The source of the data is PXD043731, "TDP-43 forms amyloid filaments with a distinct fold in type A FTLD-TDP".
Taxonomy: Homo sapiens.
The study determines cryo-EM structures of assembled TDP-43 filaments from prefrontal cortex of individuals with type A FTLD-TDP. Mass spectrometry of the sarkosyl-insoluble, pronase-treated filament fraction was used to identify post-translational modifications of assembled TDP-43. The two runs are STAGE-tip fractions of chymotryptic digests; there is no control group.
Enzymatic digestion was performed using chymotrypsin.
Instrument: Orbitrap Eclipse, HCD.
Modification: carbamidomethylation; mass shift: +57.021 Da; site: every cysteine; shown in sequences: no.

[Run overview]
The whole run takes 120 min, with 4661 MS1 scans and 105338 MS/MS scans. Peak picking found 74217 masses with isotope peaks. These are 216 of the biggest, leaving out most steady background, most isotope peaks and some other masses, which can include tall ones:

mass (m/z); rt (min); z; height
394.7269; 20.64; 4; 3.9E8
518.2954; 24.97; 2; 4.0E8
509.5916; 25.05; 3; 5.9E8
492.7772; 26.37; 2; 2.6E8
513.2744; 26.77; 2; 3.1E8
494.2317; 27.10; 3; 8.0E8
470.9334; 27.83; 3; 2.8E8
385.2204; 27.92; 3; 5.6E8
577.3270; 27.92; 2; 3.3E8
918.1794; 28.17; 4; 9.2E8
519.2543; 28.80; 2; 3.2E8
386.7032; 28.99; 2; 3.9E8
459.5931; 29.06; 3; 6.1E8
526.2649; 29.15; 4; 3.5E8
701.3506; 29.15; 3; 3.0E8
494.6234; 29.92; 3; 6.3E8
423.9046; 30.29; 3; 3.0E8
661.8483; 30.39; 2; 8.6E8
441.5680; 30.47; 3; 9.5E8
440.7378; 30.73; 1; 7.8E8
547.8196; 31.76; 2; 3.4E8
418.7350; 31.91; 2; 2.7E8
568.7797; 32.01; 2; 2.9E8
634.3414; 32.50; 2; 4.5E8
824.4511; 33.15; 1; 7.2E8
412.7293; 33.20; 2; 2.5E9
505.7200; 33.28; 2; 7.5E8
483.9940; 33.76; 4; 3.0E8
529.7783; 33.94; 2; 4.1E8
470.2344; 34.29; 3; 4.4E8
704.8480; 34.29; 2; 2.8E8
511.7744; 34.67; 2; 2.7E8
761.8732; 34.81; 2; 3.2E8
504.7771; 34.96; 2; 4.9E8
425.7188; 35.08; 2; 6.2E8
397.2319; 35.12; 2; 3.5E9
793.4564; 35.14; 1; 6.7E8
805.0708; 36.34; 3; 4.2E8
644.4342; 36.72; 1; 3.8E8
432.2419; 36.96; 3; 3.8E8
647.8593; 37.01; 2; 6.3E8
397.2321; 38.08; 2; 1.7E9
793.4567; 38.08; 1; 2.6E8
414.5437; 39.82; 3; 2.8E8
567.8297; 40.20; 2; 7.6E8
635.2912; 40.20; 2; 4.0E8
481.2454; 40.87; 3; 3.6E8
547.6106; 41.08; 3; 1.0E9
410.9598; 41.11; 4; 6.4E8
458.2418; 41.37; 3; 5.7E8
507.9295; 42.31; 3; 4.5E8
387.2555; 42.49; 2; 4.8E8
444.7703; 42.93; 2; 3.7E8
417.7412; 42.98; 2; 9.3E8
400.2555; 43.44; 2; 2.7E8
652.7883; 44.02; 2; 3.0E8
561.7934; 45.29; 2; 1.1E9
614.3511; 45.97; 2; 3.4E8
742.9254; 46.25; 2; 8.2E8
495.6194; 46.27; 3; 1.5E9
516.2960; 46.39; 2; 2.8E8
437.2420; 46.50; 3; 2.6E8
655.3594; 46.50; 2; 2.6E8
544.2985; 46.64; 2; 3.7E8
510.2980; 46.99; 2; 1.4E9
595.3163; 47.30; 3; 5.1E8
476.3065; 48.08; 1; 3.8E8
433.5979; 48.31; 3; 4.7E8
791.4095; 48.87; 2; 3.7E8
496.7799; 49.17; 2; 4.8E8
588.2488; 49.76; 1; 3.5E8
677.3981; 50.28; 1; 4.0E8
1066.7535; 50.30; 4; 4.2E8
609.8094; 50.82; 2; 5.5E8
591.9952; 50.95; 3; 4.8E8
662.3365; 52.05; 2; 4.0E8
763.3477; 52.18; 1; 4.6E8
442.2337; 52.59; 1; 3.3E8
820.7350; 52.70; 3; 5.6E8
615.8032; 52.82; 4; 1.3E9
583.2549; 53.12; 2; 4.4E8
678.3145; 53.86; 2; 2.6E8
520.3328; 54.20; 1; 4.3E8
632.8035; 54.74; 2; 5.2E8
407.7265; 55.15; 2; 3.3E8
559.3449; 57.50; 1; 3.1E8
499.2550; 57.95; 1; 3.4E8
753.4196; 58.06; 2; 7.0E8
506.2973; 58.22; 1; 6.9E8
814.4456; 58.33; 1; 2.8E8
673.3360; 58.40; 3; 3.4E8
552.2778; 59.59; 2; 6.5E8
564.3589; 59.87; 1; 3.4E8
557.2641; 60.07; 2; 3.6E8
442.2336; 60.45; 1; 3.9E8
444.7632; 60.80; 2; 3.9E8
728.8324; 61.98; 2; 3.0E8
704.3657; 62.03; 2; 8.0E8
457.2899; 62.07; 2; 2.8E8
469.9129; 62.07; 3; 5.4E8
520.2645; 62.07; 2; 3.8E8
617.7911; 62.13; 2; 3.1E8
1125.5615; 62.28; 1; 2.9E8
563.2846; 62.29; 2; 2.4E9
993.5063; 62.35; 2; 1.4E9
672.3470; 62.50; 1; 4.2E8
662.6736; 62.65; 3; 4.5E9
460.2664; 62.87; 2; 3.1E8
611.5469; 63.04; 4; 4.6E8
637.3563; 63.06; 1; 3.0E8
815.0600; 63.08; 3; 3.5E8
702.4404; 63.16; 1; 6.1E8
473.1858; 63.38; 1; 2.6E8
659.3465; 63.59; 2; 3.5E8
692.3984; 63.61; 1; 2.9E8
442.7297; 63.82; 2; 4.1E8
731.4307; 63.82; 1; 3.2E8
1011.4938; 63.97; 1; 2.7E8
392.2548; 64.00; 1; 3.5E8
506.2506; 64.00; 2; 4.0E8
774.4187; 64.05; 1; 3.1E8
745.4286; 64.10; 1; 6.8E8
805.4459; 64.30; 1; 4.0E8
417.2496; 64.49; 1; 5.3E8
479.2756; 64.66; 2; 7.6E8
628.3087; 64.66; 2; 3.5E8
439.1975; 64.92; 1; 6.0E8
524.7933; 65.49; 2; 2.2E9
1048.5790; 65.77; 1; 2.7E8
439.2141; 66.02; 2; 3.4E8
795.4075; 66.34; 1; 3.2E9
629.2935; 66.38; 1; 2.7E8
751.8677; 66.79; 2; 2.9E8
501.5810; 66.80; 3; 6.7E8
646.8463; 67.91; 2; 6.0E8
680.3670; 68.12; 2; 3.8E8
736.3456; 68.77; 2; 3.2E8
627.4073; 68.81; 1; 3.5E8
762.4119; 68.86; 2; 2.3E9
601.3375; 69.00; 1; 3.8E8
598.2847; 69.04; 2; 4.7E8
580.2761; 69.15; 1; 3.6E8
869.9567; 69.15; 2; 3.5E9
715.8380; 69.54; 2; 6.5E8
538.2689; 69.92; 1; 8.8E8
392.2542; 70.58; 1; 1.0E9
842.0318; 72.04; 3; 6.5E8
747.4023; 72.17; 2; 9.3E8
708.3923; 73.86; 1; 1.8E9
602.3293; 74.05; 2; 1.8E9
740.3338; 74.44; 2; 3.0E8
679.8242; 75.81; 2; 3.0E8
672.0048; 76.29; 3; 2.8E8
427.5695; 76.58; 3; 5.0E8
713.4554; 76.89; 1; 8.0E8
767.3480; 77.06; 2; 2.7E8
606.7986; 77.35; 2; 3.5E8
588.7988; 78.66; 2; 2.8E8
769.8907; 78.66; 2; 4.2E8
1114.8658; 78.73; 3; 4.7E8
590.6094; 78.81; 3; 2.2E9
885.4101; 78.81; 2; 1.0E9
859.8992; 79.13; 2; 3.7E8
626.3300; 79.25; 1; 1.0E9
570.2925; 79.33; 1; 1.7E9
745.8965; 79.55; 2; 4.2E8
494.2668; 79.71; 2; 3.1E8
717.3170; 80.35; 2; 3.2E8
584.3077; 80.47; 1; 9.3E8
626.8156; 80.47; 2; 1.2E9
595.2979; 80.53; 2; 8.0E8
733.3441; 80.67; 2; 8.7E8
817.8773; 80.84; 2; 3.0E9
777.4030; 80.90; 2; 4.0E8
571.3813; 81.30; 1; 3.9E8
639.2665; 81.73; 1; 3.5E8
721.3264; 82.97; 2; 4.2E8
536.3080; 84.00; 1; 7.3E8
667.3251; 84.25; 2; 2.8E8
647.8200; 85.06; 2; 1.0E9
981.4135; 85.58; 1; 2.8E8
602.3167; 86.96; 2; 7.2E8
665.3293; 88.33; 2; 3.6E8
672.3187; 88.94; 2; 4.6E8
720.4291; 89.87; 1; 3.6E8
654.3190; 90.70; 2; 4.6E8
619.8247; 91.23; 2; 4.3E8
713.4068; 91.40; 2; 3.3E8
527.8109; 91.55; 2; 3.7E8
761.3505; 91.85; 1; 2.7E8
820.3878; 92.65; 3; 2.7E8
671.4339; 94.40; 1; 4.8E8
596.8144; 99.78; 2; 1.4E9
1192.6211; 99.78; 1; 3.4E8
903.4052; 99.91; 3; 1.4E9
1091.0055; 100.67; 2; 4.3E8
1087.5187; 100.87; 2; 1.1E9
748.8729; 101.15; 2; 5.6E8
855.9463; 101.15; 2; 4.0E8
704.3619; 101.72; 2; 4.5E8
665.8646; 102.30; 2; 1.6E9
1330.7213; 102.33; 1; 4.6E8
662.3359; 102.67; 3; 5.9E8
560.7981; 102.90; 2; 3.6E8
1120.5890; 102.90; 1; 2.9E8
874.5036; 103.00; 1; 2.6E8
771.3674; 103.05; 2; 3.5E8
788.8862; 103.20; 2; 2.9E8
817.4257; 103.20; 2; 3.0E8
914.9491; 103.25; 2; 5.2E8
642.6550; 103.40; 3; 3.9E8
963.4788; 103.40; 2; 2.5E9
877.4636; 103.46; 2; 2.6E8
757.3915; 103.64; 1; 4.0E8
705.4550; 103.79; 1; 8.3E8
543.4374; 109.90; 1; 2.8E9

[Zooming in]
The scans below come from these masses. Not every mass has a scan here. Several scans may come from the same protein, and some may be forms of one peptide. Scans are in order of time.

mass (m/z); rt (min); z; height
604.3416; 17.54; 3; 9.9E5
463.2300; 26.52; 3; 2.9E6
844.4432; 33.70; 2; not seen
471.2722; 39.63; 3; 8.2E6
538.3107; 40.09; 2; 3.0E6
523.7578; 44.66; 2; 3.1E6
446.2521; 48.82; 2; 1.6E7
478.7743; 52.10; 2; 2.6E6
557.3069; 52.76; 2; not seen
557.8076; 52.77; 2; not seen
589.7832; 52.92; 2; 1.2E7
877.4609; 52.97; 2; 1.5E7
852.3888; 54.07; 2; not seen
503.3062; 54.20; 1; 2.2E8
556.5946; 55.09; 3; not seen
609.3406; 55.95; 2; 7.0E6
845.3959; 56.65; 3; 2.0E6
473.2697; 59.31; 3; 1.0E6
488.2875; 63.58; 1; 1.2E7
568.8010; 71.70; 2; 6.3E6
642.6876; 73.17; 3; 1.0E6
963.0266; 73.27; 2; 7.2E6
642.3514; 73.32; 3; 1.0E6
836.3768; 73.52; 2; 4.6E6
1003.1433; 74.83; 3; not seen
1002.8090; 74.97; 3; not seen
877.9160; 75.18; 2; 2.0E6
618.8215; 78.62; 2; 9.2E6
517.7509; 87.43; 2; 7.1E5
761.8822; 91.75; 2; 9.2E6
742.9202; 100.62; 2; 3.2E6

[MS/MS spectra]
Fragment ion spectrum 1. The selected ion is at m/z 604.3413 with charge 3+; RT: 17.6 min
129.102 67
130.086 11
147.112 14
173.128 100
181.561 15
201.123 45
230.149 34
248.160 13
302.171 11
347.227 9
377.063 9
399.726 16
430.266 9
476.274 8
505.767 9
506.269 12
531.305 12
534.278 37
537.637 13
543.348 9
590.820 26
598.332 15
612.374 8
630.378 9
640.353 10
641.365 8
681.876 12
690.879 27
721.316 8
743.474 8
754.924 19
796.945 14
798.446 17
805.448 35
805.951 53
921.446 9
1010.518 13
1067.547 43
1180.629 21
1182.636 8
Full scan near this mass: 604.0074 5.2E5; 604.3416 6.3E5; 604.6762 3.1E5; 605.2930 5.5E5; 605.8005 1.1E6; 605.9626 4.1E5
Fragment assignments:
ion	m/z
y1	147.112
y2	248.160
y3	347.227
y4	476.274
y7	798.446
y7++	399.726
y9	1010.518
y9++	505.767
y10	1067.547
y10++	534.278
y11	1180.629
y11++	590.820
y12++	640.353
y13++	690.879
y14++	754.924
y15++	805.448
b2	201.123
b3	302.171
b4	430.266
b6	630.378
y1-H2O	129.102
y1-NH3	130.086
y2-H2O	230.149
y13-H2O++	681.876
b6-H2O	612.374
a2	173.128
precursor-NH3+++	598.332
y9++ M+1	506.269
y15++ M+1	805.951
Best hit: TVTKTVIGPDGHKEVTK selected as M+1 (strong)

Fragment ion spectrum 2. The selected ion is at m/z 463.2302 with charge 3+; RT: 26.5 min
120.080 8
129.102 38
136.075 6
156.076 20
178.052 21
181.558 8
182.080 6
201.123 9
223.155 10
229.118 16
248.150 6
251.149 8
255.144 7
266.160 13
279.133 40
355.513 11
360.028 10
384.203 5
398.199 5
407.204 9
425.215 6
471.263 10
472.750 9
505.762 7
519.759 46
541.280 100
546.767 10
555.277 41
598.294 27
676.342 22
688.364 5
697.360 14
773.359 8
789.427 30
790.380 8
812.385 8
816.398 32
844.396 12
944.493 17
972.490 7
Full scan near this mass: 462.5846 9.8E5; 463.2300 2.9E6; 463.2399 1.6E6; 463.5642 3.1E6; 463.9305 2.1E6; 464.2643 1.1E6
Fragment assignments:
ion	m/z
y1	182.080
y2	279.133
b2	266.160
b8++	519.759
b9++	555.277
b2-H2O	248.150
b9-NH3++	546.767
immonium F	120.080
immonium Y	136.075
Best hit: HKEEFRPNAPY (strong)

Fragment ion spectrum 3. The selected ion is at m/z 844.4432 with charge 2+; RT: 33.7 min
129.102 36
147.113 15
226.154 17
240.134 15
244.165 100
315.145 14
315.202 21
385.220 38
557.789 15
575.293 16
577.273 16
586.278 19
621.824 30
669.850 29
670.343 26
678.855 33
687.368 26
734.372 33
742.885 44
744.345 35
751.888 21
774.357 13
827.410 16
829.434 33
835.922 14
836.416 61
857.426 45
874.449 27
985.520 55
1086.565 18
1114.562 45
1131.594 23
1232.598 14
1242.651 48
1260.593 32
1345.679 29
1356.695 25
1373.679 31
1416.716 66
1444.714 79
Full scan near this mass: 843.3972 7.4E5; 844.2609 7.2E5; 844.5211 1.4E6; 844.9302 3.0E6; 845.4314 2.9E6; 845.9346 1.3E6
Fragment assignments:
ion	m/z
y1	147.113
y2	244.165
y3	315.202
b7	774.357
b13	1260.593
b14	1373.679
b15	1444.714
y1-H2O	129.102
y2-H2O	226.154
b12-H2O++	586.278
a13	1232.598
a14	1345.679
a15	1416.716
precursor-NH3++	835.922
Best hit: LRCTGGEVGATSALAPK (strong)

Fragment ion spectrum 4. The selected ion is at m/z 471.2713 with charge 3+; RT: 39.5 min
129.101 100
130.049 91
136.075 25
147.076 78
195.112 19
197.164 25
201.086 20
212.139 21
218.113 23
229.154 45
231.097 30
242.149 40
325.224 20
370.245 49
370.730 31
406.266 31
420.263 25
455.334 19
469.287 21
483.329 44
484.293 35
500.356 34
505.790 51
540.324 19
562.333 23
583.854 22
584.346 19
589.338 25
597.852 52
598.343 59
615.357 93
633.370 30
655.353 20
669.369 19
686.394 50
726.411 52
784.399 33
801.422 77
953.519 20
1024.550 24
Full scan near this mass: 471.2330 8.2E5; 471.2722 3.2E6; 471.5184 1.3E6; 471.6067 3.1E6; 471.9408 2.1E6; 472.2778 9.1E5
Fragment assignments: no assignments
Best hit: none found

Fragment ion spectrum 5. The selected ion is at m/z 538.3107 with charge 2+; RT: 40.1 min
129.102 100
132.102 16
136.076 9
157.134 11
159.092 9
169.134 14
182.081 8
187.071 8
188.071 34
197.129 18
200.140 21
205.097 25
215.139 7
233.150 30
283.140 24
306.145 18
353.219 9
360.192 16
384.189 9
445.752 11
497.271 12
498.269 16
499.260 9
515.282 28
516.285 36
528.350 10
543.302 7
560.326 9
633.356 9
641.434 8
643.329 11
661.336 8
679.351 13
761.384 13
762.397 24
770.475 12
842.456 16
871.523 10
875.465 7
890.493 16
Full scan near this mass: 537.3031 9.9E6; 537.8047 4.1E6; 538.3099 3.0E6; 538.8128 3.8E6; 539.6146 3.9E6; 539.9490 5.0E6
Fragment assignments:
ion	m/z
y1	205.097
y2	306.145
b5	528.350
b6	641.434
b7	770.475
b8	871.523
immonium W	159.092
Best hit: TGKKIIETW (strong)

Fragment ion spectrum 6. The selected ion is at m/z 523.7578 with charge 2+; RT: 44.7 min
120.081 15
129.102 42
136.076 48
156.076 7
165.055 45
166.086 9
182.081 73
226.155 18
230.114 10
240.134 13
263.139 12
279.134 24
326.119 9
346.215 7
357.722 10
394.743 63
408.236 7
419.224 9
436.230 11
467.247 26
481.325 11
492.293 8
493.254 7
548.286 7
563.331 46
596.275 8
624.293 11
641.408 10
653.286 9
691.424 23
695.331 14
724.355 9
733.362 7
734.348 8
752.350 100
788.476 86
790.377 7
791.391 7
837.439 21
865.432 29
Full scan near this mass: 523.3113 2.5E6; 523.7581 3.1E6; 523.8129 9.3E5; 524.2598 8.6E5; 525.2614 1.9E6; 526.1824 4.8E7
Fragment assignments:
ion	m/z
y1	182.081
b5	436.230
b6	493.254
b7	624.293
b8	695.331
b9	752.350
b10	865.432
b9-H2O	734.348
a2	129.102
a5	408.236
a9	724.355
a10	837.439
immonium Y	136.076
Best hit: VGAAHGMAGIY (very strong)

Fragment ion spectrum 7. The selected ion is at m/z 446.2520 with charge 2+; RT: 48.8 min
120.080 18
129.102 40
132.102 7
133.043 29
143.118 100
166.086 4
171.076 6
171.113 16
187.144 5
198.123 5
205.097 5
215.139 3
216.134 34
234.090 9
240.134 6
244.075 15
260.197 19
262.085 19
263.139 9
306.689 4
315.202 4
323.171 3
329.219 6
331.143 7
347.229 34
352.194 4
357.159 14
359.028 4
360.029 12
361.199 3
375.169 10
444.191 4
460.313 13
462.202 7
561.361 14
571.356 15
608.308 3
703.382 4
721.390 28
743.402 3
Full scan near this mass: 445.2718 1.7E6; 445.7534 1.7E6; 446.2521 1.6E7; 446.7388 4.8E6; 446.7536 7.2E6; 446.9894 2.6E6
Fragment assignments:
ion	m/z
y1	132.102
y2	260.197
y3	347.229
y4	460.313
y5	561.361
y6	721.390
y6++	361.199
b2	171.113
b3	331.143
y3-H2O	329.219
y6-H2O	703.382
y6-H2O++	352.194
a2	143.118
internal-TI-CO	187.144
internal-SK-H2O	198.123
internal-TI	215.139
internal-SK	216.134
internal-CT-CO	234.090
internal-CT-H2O	244.075
internal-CT	262.085
internal-ICT-H2O	357.159
internal-ICT	375.169
internal-CTIS	462.202
immonium C(cam)	133.043
Best hit: GICTISKL (very strong)

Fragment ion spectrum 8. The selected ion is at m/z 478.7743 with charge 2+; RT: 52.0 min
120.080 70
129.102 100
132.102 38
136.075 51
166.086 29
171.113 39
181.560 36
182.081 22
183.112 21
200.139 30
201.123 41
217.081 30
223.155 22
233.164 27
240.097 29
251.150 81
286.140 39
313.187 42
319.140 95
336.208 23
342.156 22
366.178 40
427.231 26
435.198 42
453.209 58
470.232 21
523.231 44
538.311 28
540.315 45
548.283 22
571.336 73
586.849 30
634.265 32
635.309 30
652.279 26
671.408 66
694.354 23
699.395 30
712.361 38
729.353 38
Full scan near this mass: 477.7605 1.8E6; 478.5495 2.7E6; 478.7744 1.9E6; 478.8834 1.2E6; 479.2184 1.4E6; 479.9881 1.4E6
Fragment assignments:
ion	m/z
y1	132.102
y6	671.408
y6++	336.208
b2	171.113
b3	286.140
b7	712.361
b7-H2O	694.354
Best hit: LGDPSKNLL (very strong)

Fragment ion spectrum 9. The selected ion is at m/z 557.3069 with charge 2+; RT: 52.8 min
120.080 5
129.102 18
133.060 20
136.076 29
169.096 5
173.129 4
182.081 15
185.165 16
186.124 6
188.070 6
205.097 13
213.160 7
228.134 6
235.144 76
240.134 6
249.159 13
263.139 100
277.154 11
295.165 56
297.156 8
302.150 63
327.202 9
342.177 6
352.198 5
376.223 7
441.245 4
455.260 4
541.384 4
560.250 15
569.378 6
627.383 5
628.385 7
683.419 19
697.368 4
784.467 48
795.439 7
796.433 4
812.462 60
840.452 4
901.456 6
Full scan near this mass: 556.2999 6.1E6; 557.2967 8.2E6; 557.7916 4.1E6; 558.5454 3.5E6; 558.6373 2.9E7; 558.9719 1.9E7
Fragment assignments:
ion	m/z
y1	205.097
y2	302.150
y7	901.456
b2	213.160
b5	569.378
b6	683.419
b7	812.462
b8++	455.260
b7-NH3	795.439
a2	185.165
a5	541.384
a7	784.467
Best hit: IVRTVNEPW (very strong)

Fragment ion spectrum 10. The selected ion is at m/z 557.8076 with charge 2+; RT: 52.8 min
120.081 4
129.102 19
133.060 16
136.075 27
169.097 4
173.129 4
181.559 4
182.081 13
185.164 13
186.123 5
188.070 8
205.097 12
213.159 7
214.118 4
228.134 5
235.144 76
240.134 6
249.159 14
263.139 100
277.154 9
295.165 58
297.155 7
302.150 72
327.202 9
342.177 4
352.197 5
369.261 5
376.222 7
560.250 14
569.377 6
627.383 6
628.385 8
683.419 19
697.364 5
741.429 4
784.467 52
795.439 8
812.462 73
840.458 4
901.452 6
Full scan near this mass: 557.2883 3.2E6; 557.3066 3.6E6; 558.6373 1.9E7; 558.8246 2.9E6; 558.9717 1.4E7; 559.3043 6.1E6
Fragment assignments:
ion	m/z
y1	205.097
y2	302.150
y7	901.452
b2	213.159
b3	369.261
b5	569.377
b6	683.419
b7	812.462
b7-NH3	795.439
a2	185.164
a7	784.467
Best hit: IVRTVNEPW selected as M+1 (very strong)

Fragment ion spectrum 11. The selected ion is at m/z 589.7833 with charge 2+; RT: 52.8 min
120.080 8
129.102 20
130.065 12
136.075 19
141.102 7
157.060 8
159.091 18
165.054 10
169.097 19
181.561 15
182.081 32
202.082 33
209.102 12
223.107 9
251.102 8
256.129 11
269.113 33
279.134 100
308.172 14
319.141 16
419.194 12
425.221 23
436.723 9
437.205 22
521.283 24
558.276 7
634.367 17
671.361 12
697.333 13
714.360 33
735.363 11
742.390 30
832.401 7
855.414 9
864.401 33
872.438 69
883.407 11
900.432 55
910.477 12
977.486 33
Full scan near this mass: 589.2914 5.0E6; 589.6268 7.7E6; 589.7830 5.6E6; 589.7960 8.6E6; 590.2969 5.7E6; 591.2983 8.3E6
Fragment assignments:
ion	m/z
y1	182.081
y2	279.134
y5	735.363
y6	864.401
y7	977.486
b2	202.082
b6	714.360
b7	900.432
b6-NH3	697.333
b7-NH3	883.407
a7	872.438
immonium Y	136.075
immonium W	159.091
Best hit: SNIERNWPY (very strong)

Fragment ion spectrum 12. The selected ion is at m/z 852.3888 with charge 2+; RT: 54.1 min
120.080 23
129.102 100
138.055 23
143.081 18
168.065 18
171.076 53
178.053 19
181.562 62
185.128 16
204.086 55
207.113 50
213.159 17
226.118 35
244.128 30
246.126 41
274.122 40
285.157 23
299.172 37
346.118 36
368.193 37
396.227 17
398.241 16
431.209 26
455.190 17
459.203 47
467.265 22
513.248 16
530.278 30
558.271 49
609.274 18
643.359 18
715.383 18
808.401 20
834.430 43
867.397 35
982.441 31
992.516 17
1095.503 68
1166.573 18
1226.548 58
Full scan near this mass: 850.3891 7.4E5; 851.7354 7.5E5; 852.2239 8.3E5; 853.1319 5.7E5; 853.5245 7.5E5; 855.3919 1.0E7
Fragment assignments:
ion	m/z
y8	867.397
y9	982.441
y10	1095.503
y11	1226.548
b5	609.274
a2	207.113
internal-TAA-H2O	226.118
internal-TAA	244.128
immonium F	120.080
Best hit: SFDKMLDDRGNTAAY (strong)

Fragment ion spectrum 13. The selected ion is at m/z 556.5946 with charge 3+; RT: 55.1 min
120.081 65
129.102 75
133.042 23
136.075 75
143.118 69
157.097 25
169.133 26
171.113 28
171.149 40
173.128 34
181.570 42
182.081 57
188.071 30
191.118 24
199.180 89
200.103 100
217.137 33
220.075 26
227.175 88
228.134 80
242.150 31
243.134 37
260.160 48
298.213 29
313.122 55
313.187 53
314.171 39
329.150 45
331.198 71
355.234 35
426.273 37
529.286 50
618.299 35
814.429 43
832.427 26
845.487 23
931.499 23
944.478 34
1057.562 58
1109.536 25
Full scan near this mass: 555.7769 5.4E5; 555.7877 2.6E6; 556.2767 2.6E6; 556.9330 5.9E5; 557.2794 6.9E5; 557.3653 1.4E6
Fragment assignments:
ion	m/z
y7	845.487
y9	1057.562
y9++	529.286
a1	133.042
a2	220.075
immonium F	120.081
Best hit: CSFDTPDDSIRNKL (weak)

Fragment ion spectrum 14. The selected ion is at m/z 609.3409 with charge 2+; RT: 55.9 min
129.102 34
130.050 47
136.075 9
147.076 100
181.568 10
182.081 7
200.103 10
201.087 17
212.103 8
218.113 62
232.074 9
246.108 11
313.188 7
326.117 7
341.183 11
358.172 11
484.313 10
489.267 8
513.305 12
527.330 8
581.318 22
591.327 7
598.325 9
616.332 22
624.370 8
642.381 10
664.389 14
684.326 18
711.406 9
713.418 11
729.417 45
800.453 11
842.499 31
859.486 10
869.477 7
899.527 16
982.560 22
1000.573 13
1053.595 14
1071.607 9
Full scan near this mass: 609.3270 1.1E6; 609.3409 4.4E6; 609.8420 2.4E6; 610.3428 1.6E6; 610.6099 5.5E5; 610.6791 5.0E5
Fragment assignments:
ion	m/z
y1	147.076
y2	218.113
y5	489.267
y8	859.486
b3	246.108
b6	616.332
b7	729.417
b8	842.499
b9	899.527
b10	1000.573
b11	1071.607
y1-NH3	130.050
y2-H2O	200.103
y2-NH3	201.087
y4-H2O	358.172
b4-H2O	341.183
b6-H2O	598.325
b7-H2O	711.406
b10-H2O	982.560
b11-H2O	1053.595
internal-IKEI	484.313
Best hit: SGTIKEILGTAQ (very strong)

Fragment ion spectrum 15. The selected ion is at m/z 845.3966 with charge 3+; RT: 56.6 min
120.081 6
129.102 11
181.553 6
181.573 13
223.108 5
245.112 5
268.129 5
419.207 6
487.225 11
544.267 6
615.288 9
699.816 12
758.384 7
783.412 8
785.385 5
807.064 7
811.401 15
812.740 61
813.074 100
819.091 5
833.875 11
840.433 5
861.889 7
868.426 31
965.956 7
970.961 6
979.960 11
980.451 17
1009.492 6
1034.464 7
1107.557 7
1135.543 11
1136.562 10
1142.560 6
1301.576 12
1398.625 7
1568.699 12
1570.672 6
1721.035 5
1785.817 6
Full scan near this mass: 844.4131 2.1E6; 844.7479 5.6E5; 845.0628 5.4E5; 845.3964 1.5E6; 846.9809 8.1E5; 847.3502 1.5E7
Fragment assignments: no assignments
Best hit: not identified

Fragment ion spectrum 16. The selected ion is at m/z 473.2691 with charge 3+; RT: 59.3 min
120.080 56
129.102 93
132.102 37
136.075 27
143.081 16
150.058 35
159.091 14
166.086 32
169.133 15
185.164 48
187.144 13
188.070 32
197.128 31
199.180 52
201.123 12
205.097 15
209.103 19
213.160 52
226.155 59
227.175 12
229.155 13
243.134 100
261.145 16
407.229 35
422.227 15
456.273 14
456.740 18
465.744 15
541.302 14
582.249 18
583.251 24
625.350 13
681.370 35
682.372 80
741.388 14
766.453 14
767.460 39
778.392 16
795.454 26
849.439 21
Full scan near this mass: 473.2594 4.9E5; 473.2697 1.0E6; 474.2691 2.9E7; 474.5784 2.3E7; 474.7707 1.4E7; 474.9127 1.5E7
Fragment assignments:
ion	m/z
y3	407.229
y6	778.392
y7	849.439
b2	227.175
a2	199.180
immonium Y	136.075
Best hit: LIVDKALEEPKY (strong)

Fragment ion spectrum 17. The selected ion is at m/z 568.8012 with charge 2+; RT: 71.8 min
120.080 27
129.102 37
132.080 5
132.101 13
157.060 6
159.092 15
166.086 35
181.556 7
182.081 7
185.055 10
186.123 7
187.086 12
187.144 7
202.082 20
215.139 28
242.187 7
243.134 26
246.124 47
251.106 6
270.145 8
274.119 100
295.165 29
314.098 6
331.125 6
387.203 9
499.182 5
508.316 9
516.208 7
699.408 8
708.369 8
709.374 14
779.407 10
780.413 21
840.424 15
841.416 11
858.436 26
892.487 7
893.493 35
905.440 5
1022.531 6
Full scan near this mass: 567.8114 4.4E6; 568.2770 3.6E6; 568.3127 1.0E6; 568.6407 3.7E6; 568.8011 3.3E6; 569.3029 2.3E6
Fragment assignments:
ion	m/z
y1	166.086
y4	508.316
b2	202.082
b3	331.125
b5	516.208
b8	858.436
b2-NH3	185.055
b3-NH3	314.098
b5-NH3	499.182
b8-H2O	840.424
b8-NH3	841.416
immonium F	120.080
Best hit: SNENALKTIF (very strong)

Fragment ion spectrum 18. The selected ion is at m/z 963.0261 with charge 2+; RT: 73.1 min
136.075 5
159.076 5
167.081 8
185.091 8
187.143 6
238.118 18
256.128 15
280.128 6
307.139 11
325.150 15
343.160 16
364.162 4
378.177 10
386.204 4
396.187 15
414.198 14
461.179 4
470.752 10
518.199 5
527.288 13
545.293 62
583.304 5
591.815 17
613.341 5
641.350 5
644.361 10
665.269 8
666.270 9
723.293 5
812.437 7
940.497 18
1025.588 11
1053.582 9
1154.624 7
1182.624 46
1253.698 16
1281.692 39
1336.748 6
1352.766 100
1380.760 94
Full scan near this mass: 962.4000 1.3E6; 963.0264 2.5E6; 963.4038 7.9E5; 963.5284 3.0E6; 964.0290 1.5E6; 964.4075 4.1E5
Fragment assignments:
ion	m/z
y6	545.293
y7	644.361
b5	613.341
b7	812.437
b8	940.497
b9	1053.582
b9++	527.288
b10	1182.624
b10++	591.815
b11	1281.692
b11++	641.350
b12	1380.760
b10-NH3++	583.304
a2	187.143
a9	1025.588
a10	1154.624
a11	1253.698
a12	1352.766
internal-SA	159.076
internal-PS-H2O	167.081
internal-PS	185.091
internal-PSA-H2O	238.118
internal-PSA	256.128
internal-PSAS	343.160
internal-PSASA	414.198
Best hit: TIQNRQAQIEVVPSASAL (strong)

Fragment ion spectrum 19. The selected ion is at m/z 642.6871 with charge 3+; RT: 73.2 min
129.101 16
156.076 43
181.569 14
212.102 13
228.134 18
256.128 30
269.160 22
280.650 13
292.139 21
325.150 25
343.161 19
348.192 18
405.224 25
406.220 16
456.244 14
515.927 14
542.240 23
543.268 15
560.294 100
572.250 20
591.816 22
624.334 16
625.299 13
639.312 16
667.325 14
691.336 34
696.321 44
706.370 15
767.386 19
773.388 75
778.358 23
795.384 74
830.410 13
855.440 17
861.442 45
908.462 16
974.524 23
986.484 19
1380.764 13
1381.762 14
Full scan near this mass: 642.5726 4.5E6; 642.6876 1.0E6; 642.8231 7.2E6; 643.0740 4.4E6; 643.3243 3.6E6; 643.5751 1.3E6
Fragment assignments: no assignments
Best hit: no confident match

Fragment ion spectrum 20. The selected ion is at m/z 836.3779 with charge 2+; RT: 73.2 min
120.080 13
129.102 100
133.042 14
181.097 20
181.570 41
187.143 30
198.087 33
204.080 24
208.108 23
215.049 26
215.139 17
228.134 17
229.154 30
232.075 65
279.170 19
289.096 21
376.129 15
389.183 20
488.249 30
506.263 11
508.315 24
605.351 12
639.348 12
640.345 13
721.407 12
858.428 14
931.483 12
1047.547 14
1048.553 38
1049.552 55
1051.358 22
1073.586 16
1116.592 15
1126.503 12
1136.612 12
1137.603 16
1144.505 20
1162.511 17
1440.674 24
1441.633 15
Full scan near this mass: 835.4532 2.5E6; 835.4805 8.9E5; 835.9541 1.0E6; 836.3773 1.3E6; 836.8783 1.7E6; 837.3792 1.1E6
Fragment assignments:
ion	m/z
y2	279.170
y4	508.315
y9	1049.552
y13	1440.674
b2	232.075
b3	289.096
b4	376.129
b10	1051.358
a2	204.080
immonium F	120.080
immonium C(cam)	133.042
Best hit: ACGSCSNENALKTIF (very strong)

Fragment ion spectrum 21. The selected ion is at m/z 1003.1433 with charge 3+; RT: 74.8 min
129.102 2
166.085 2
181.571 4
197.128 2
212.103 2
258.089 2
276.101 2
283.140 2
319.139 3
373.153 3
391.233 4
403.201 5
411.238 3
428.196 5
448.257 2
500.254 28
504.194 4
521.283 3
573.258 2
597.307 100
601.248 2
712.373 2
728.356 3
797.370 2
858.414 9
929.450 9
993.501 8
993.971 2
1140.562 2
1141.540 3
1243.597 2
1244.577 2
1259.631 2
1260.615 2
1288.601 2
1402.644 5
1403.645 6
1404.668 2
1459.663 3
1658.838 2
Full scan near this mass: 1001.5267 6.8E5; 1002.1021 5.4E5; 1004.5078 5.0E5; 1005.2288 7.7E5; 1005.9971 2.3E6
Fragment assignments:
ion	m/z
y1	166.085
y9	993.501
y25++	1288.601
b7	858.414
b8	929.450
b12	1402.644
b13	1459.663
internal-PN	212.103
internal-APN	283.140
internal-PGQK	411.238
b12 M+1	1403.645
Best hit: CLRLAEDAPNFDGPAAEGQPGQKQSTTF selected as M+2 (strong)

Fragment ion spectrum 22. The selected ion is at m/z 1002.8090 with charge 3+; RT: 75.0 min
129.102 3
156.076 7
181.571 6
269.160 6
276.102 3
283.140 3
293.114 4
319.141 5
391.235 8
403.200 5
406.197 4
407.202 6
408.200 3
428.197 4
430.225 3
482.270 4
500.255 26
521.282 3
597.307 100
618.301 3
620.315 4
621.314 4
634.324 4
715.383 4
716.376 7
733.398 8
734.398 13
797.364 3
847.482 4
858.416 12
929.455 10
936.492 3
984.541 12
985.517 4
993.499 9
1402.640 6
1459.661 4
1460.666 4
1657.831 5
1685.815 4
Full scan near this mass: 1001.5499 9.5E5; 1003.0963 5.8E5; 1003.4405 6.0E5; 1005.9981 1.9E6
Fragment assignments:
ion	m/z
y9	993.499
b3	430.225
b7	858.416
b8	929.455
b12	1402.640
b13	1459.661
internal-APN	283.140
b13 M+1	1460.666
Best hit: CLRLAEDAPNFDGPAAEGQPGQKQSTTF selected as M+1 (weak)

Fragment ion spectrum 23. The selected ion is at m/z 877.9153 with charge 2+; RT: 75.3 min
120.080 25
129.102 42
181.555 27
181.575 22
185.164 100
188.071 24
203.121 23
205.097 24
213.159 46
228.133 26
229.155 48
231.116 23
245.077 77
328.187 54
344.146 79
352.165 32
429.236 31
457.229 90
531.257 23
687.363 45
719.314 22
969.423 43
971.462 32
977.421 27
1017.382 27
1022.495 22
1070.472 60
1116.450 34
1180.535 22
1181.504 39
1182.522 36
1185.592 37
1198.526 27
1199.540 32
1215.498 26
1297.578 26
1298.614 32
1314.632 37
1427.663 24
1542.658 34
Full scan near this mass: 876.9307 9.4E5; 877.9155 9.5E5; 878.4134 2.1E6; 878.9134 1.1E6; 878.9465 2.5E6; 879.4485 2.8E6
Fragment assignments:
ion	m/z
y1	205.097
y2	352.165
y9	969.423
y10	1070.472
y11	1198.526
b2	213.159
b3	328.187
b4	457.229
y11-NH3	1181.504
b12-H2O	1199.540
a2	185.164
a4	429.236
internal-VQ	228.133
internal-DE	245.077
internal-VDE	344.146
immonium F	120.080
Best hit: LVDEVQTGGGCTGKFW selected as M+1 (very strong)

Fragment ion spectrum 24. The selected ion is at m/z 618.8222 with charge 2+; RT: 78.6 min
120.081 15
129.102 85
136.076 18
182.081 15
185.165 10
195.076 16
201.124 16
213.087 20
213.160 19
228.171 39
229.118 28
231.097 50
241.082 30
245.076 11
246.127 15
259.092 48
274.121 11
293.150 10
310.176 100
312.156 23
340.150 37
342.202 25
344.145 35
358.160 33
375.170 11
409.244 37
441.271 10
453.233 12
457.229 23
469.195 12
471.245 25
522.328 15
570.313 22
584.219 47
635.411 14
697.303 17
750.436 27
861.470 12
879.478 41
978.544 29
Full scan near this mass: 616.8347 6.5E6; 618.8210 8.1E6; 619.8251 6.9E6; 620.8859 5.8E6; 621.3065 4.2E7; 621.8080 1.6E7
Fragment assignments:
ion	m/z
y1	182.081
y2	310.176
y3	409.244
y4	522.328
y5	635.411
y6	750.436
y7	879.478
y8	978.544
b2	259.092
b3	358.160
y2-NH3	293.150
y7-H2O	861.470
b2-H2O	241.082
b3-H2O	340.150
b4-H2O	469.195
b5-H2O	584.219
b6-H2O	697.303
a2	231.097
internal-IV-CO	185.165
internal-EV-CO	201.124
internal-IV	213.160
internal-VK	228.171
internal-EV	229.118
internal-ED	245.076
internal-DLI	342.202
internal-VED	344.145
internal-DLIV	441.271
internal-VEDL	457.229
internal-EDLI	471.245
immonium Y	136.076
Best hit: EEVEDLIVKY (very strong)

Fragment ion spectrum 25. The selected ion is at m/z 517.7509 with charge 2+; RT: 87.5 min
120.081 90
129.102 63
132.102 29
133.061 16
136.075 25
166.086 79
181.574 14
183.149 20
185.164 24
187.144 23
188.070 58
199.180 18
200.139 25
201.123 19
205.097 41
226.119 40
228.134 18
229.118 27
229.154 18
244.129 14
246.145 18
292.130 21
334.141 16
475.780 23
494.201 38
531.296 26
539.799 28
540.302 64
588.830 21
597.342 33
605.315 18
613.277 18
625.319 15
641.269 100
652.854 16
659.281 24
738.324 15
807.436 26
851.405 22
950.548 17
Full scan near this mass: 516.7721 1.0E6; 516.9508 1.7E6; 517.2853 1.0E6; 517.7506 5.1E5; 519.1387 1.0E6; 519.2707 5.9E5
Fragment assignments:
ion	m/z
y1	166.086
b6	659.281
b5-H2O	494.201
b6-H2O	641.269
b7-H2O	738.324
b8-H2O	851.405
immonium F	120.081
Best hit: ESGTHFPLF (strong)

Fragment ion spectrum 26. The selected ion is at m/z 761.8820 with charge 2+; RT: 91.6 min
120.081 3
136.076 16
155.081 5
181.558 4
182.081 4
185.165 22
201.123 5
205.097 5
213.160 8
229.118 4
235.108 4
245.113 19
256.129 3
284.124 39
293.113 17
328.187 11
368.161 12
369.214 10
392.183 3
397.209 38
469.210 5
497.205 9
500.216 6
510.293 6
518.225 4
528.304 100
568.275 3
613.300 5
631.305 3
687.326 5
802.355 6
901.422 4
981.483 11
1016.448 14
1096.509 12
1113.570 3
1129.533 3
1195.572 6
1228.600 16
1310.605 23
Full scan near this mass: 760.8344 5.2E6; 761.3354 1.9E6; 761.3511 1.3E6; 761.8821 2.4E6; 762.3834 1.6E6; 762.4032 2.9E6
Fragment assignments:
ion	m/z
y1	182.081
y8	981.483
y9	1096.509
y10	1195.572
y11	1310.605
b2	213.160
b3	328.187
b10	1113.570
b11	1228.600
y3-H2O	392.183
a2	185.165
immonium Y	136.076
Best hit: LVDVDGNRMLDLY (very strong)

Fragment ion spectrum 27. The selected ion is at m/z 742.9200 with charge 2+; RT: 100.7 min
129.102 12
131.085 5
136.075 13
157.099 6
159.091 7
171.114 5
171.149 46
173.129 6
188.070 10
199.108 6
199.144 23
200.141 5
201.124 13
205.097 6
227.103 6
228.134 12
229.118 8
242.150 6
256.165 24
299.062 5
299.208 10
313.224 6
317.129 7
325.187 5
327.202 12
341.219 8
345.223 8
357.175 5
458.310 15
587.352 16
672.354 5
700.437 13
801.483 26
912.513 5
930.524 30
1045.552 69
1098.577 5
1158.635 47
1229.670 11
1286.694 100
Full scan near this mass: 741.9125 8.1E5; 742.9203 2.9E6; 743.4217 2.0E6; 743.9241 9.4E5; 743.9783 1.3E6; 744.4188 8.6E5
Fragment assignments:
ion	m/z
y3	345.223
y4	458.310
y5	587.352
y6	700.437
y7	801.483
y8	930.524
y9	1045.552
y10	1158.635
y11	1229.670
y12	1286.694
b2	199.144
b3	256.165
b4	327.202
y2-H2O	171.114
y8-H2O	912.513
a2	171.149
a4	299.208
internal-VG-CO	129.102
internal-VG	157.099
internal-LD-CO	201.124
internal-VGA	228.134
internal-LD	229.118
internal-GAL	242.150
internal-VGAL	341.219
internal-GALD	357.175
Best hit: VVGALDETLELRGL (very strong)

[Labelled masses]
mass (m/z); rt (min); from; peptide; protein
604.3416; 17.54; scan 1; TVTKTVIGPDGHKEVTK selected as M+1; -
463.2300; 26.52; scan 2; HKEEFRPNAPY; ABAT
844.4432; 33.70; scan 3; LRCTGGEVGATSALAPK; RPL12
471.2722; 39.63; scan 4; no label; -
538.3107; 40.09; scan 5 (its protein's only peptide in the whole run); TGKKIIETW; DUSP19 (rests on one peptide)
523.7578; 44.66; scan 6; VGAAHGMAGIY; LANCL2
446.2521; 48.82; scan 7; GICTISKL; EI24
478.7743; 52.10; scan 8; LGDPSKNLL; ABAT
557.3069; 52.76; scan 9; IVRTVNEPW; CMTR1
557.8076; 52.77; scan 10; IVRTVNEPW selected as M+1; CMTR1
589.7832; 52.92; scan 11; SNIERNWPY; EI24
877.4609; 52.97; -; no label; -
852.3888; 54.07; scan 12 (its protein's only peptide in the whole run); SFDKMLDDRGNTAAY; RARS1 (rests on one peptide)
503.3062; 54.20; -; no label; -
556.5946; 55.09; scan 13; CSFDTPDDSIRNKL (uncertain); ABAT, if the peptide is right
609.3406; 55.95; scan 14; SGTIKEILGTAQ; RPL12
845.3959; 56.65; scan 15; no label; -
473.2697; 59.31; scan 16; LIVDKALEEPKY; EIF4G2
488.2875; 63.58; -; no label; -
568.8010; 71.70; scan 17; SNENALKTIF; ABAT
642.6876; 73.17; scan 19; no label; -
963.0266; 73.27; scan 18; TIQNRQAQIEVVPSASAL; RPL12
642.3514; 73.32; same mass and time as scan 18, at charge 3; TIQNRQAQIEVVPSASAL; RPL12
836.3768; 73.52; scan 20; ACGSCSNENALKTIF; ABAT
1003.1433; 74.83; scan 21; CLRLAEDAPNFDGPAAEGQPGQKQSTTF selected as M+2; EIF4G2
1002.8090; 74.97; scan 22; CLRLAEDAPNFDGPAAEGQPGQKQSTTF selected as M+1 (uncertain); EIF4G2, if the peptide is right
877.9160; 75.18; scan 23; LVDEVQTGGGCTGKFW selected as M+1; ABAT
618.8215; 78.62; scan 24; EEVEDLIVKY; ABAT
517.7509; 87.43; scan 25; ESGTHFPLF; EIF4G2
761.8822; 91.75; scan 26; LVDVDGNRMLDLY; ABAT
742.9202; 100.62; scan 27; VVGALDETLELRGL; DIP2B

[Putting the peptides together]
- Scans 2, 8, 17, 20, 23, 24 and 26: 7 peptides of 4-aminobutyrate aminotransferase, mitochondrial (ABAT, P80404). These scans cover residues 85-97, 162-176, 271-280, 324-339, 366-376 and 383-391 of its 500 residues. Scan 13 may belong here too.
- Scans 3, 14 and 18: 3 peptides of Large ribosomal subunit protein uL11 (RPL12, P30050). These scans cover residues 15-31, 63-80 and 126-137 of its 165 residues.
- Scans 7 and 11: 2 peptides of Etoposide-induced protein 2.4 homolog (EI24, O14681). These scans cover residues 22-29 and 233-241 of its 340 residues.
- Scans 16, 21 and 25: 3 peptides of Eukaryotic translation initiation factor 4 gamma 2 (EIF4G2, P78344). These scans cover residues 117-128, 136-163 and 666-674 of its 907 residues. Scan 22 may belong here too.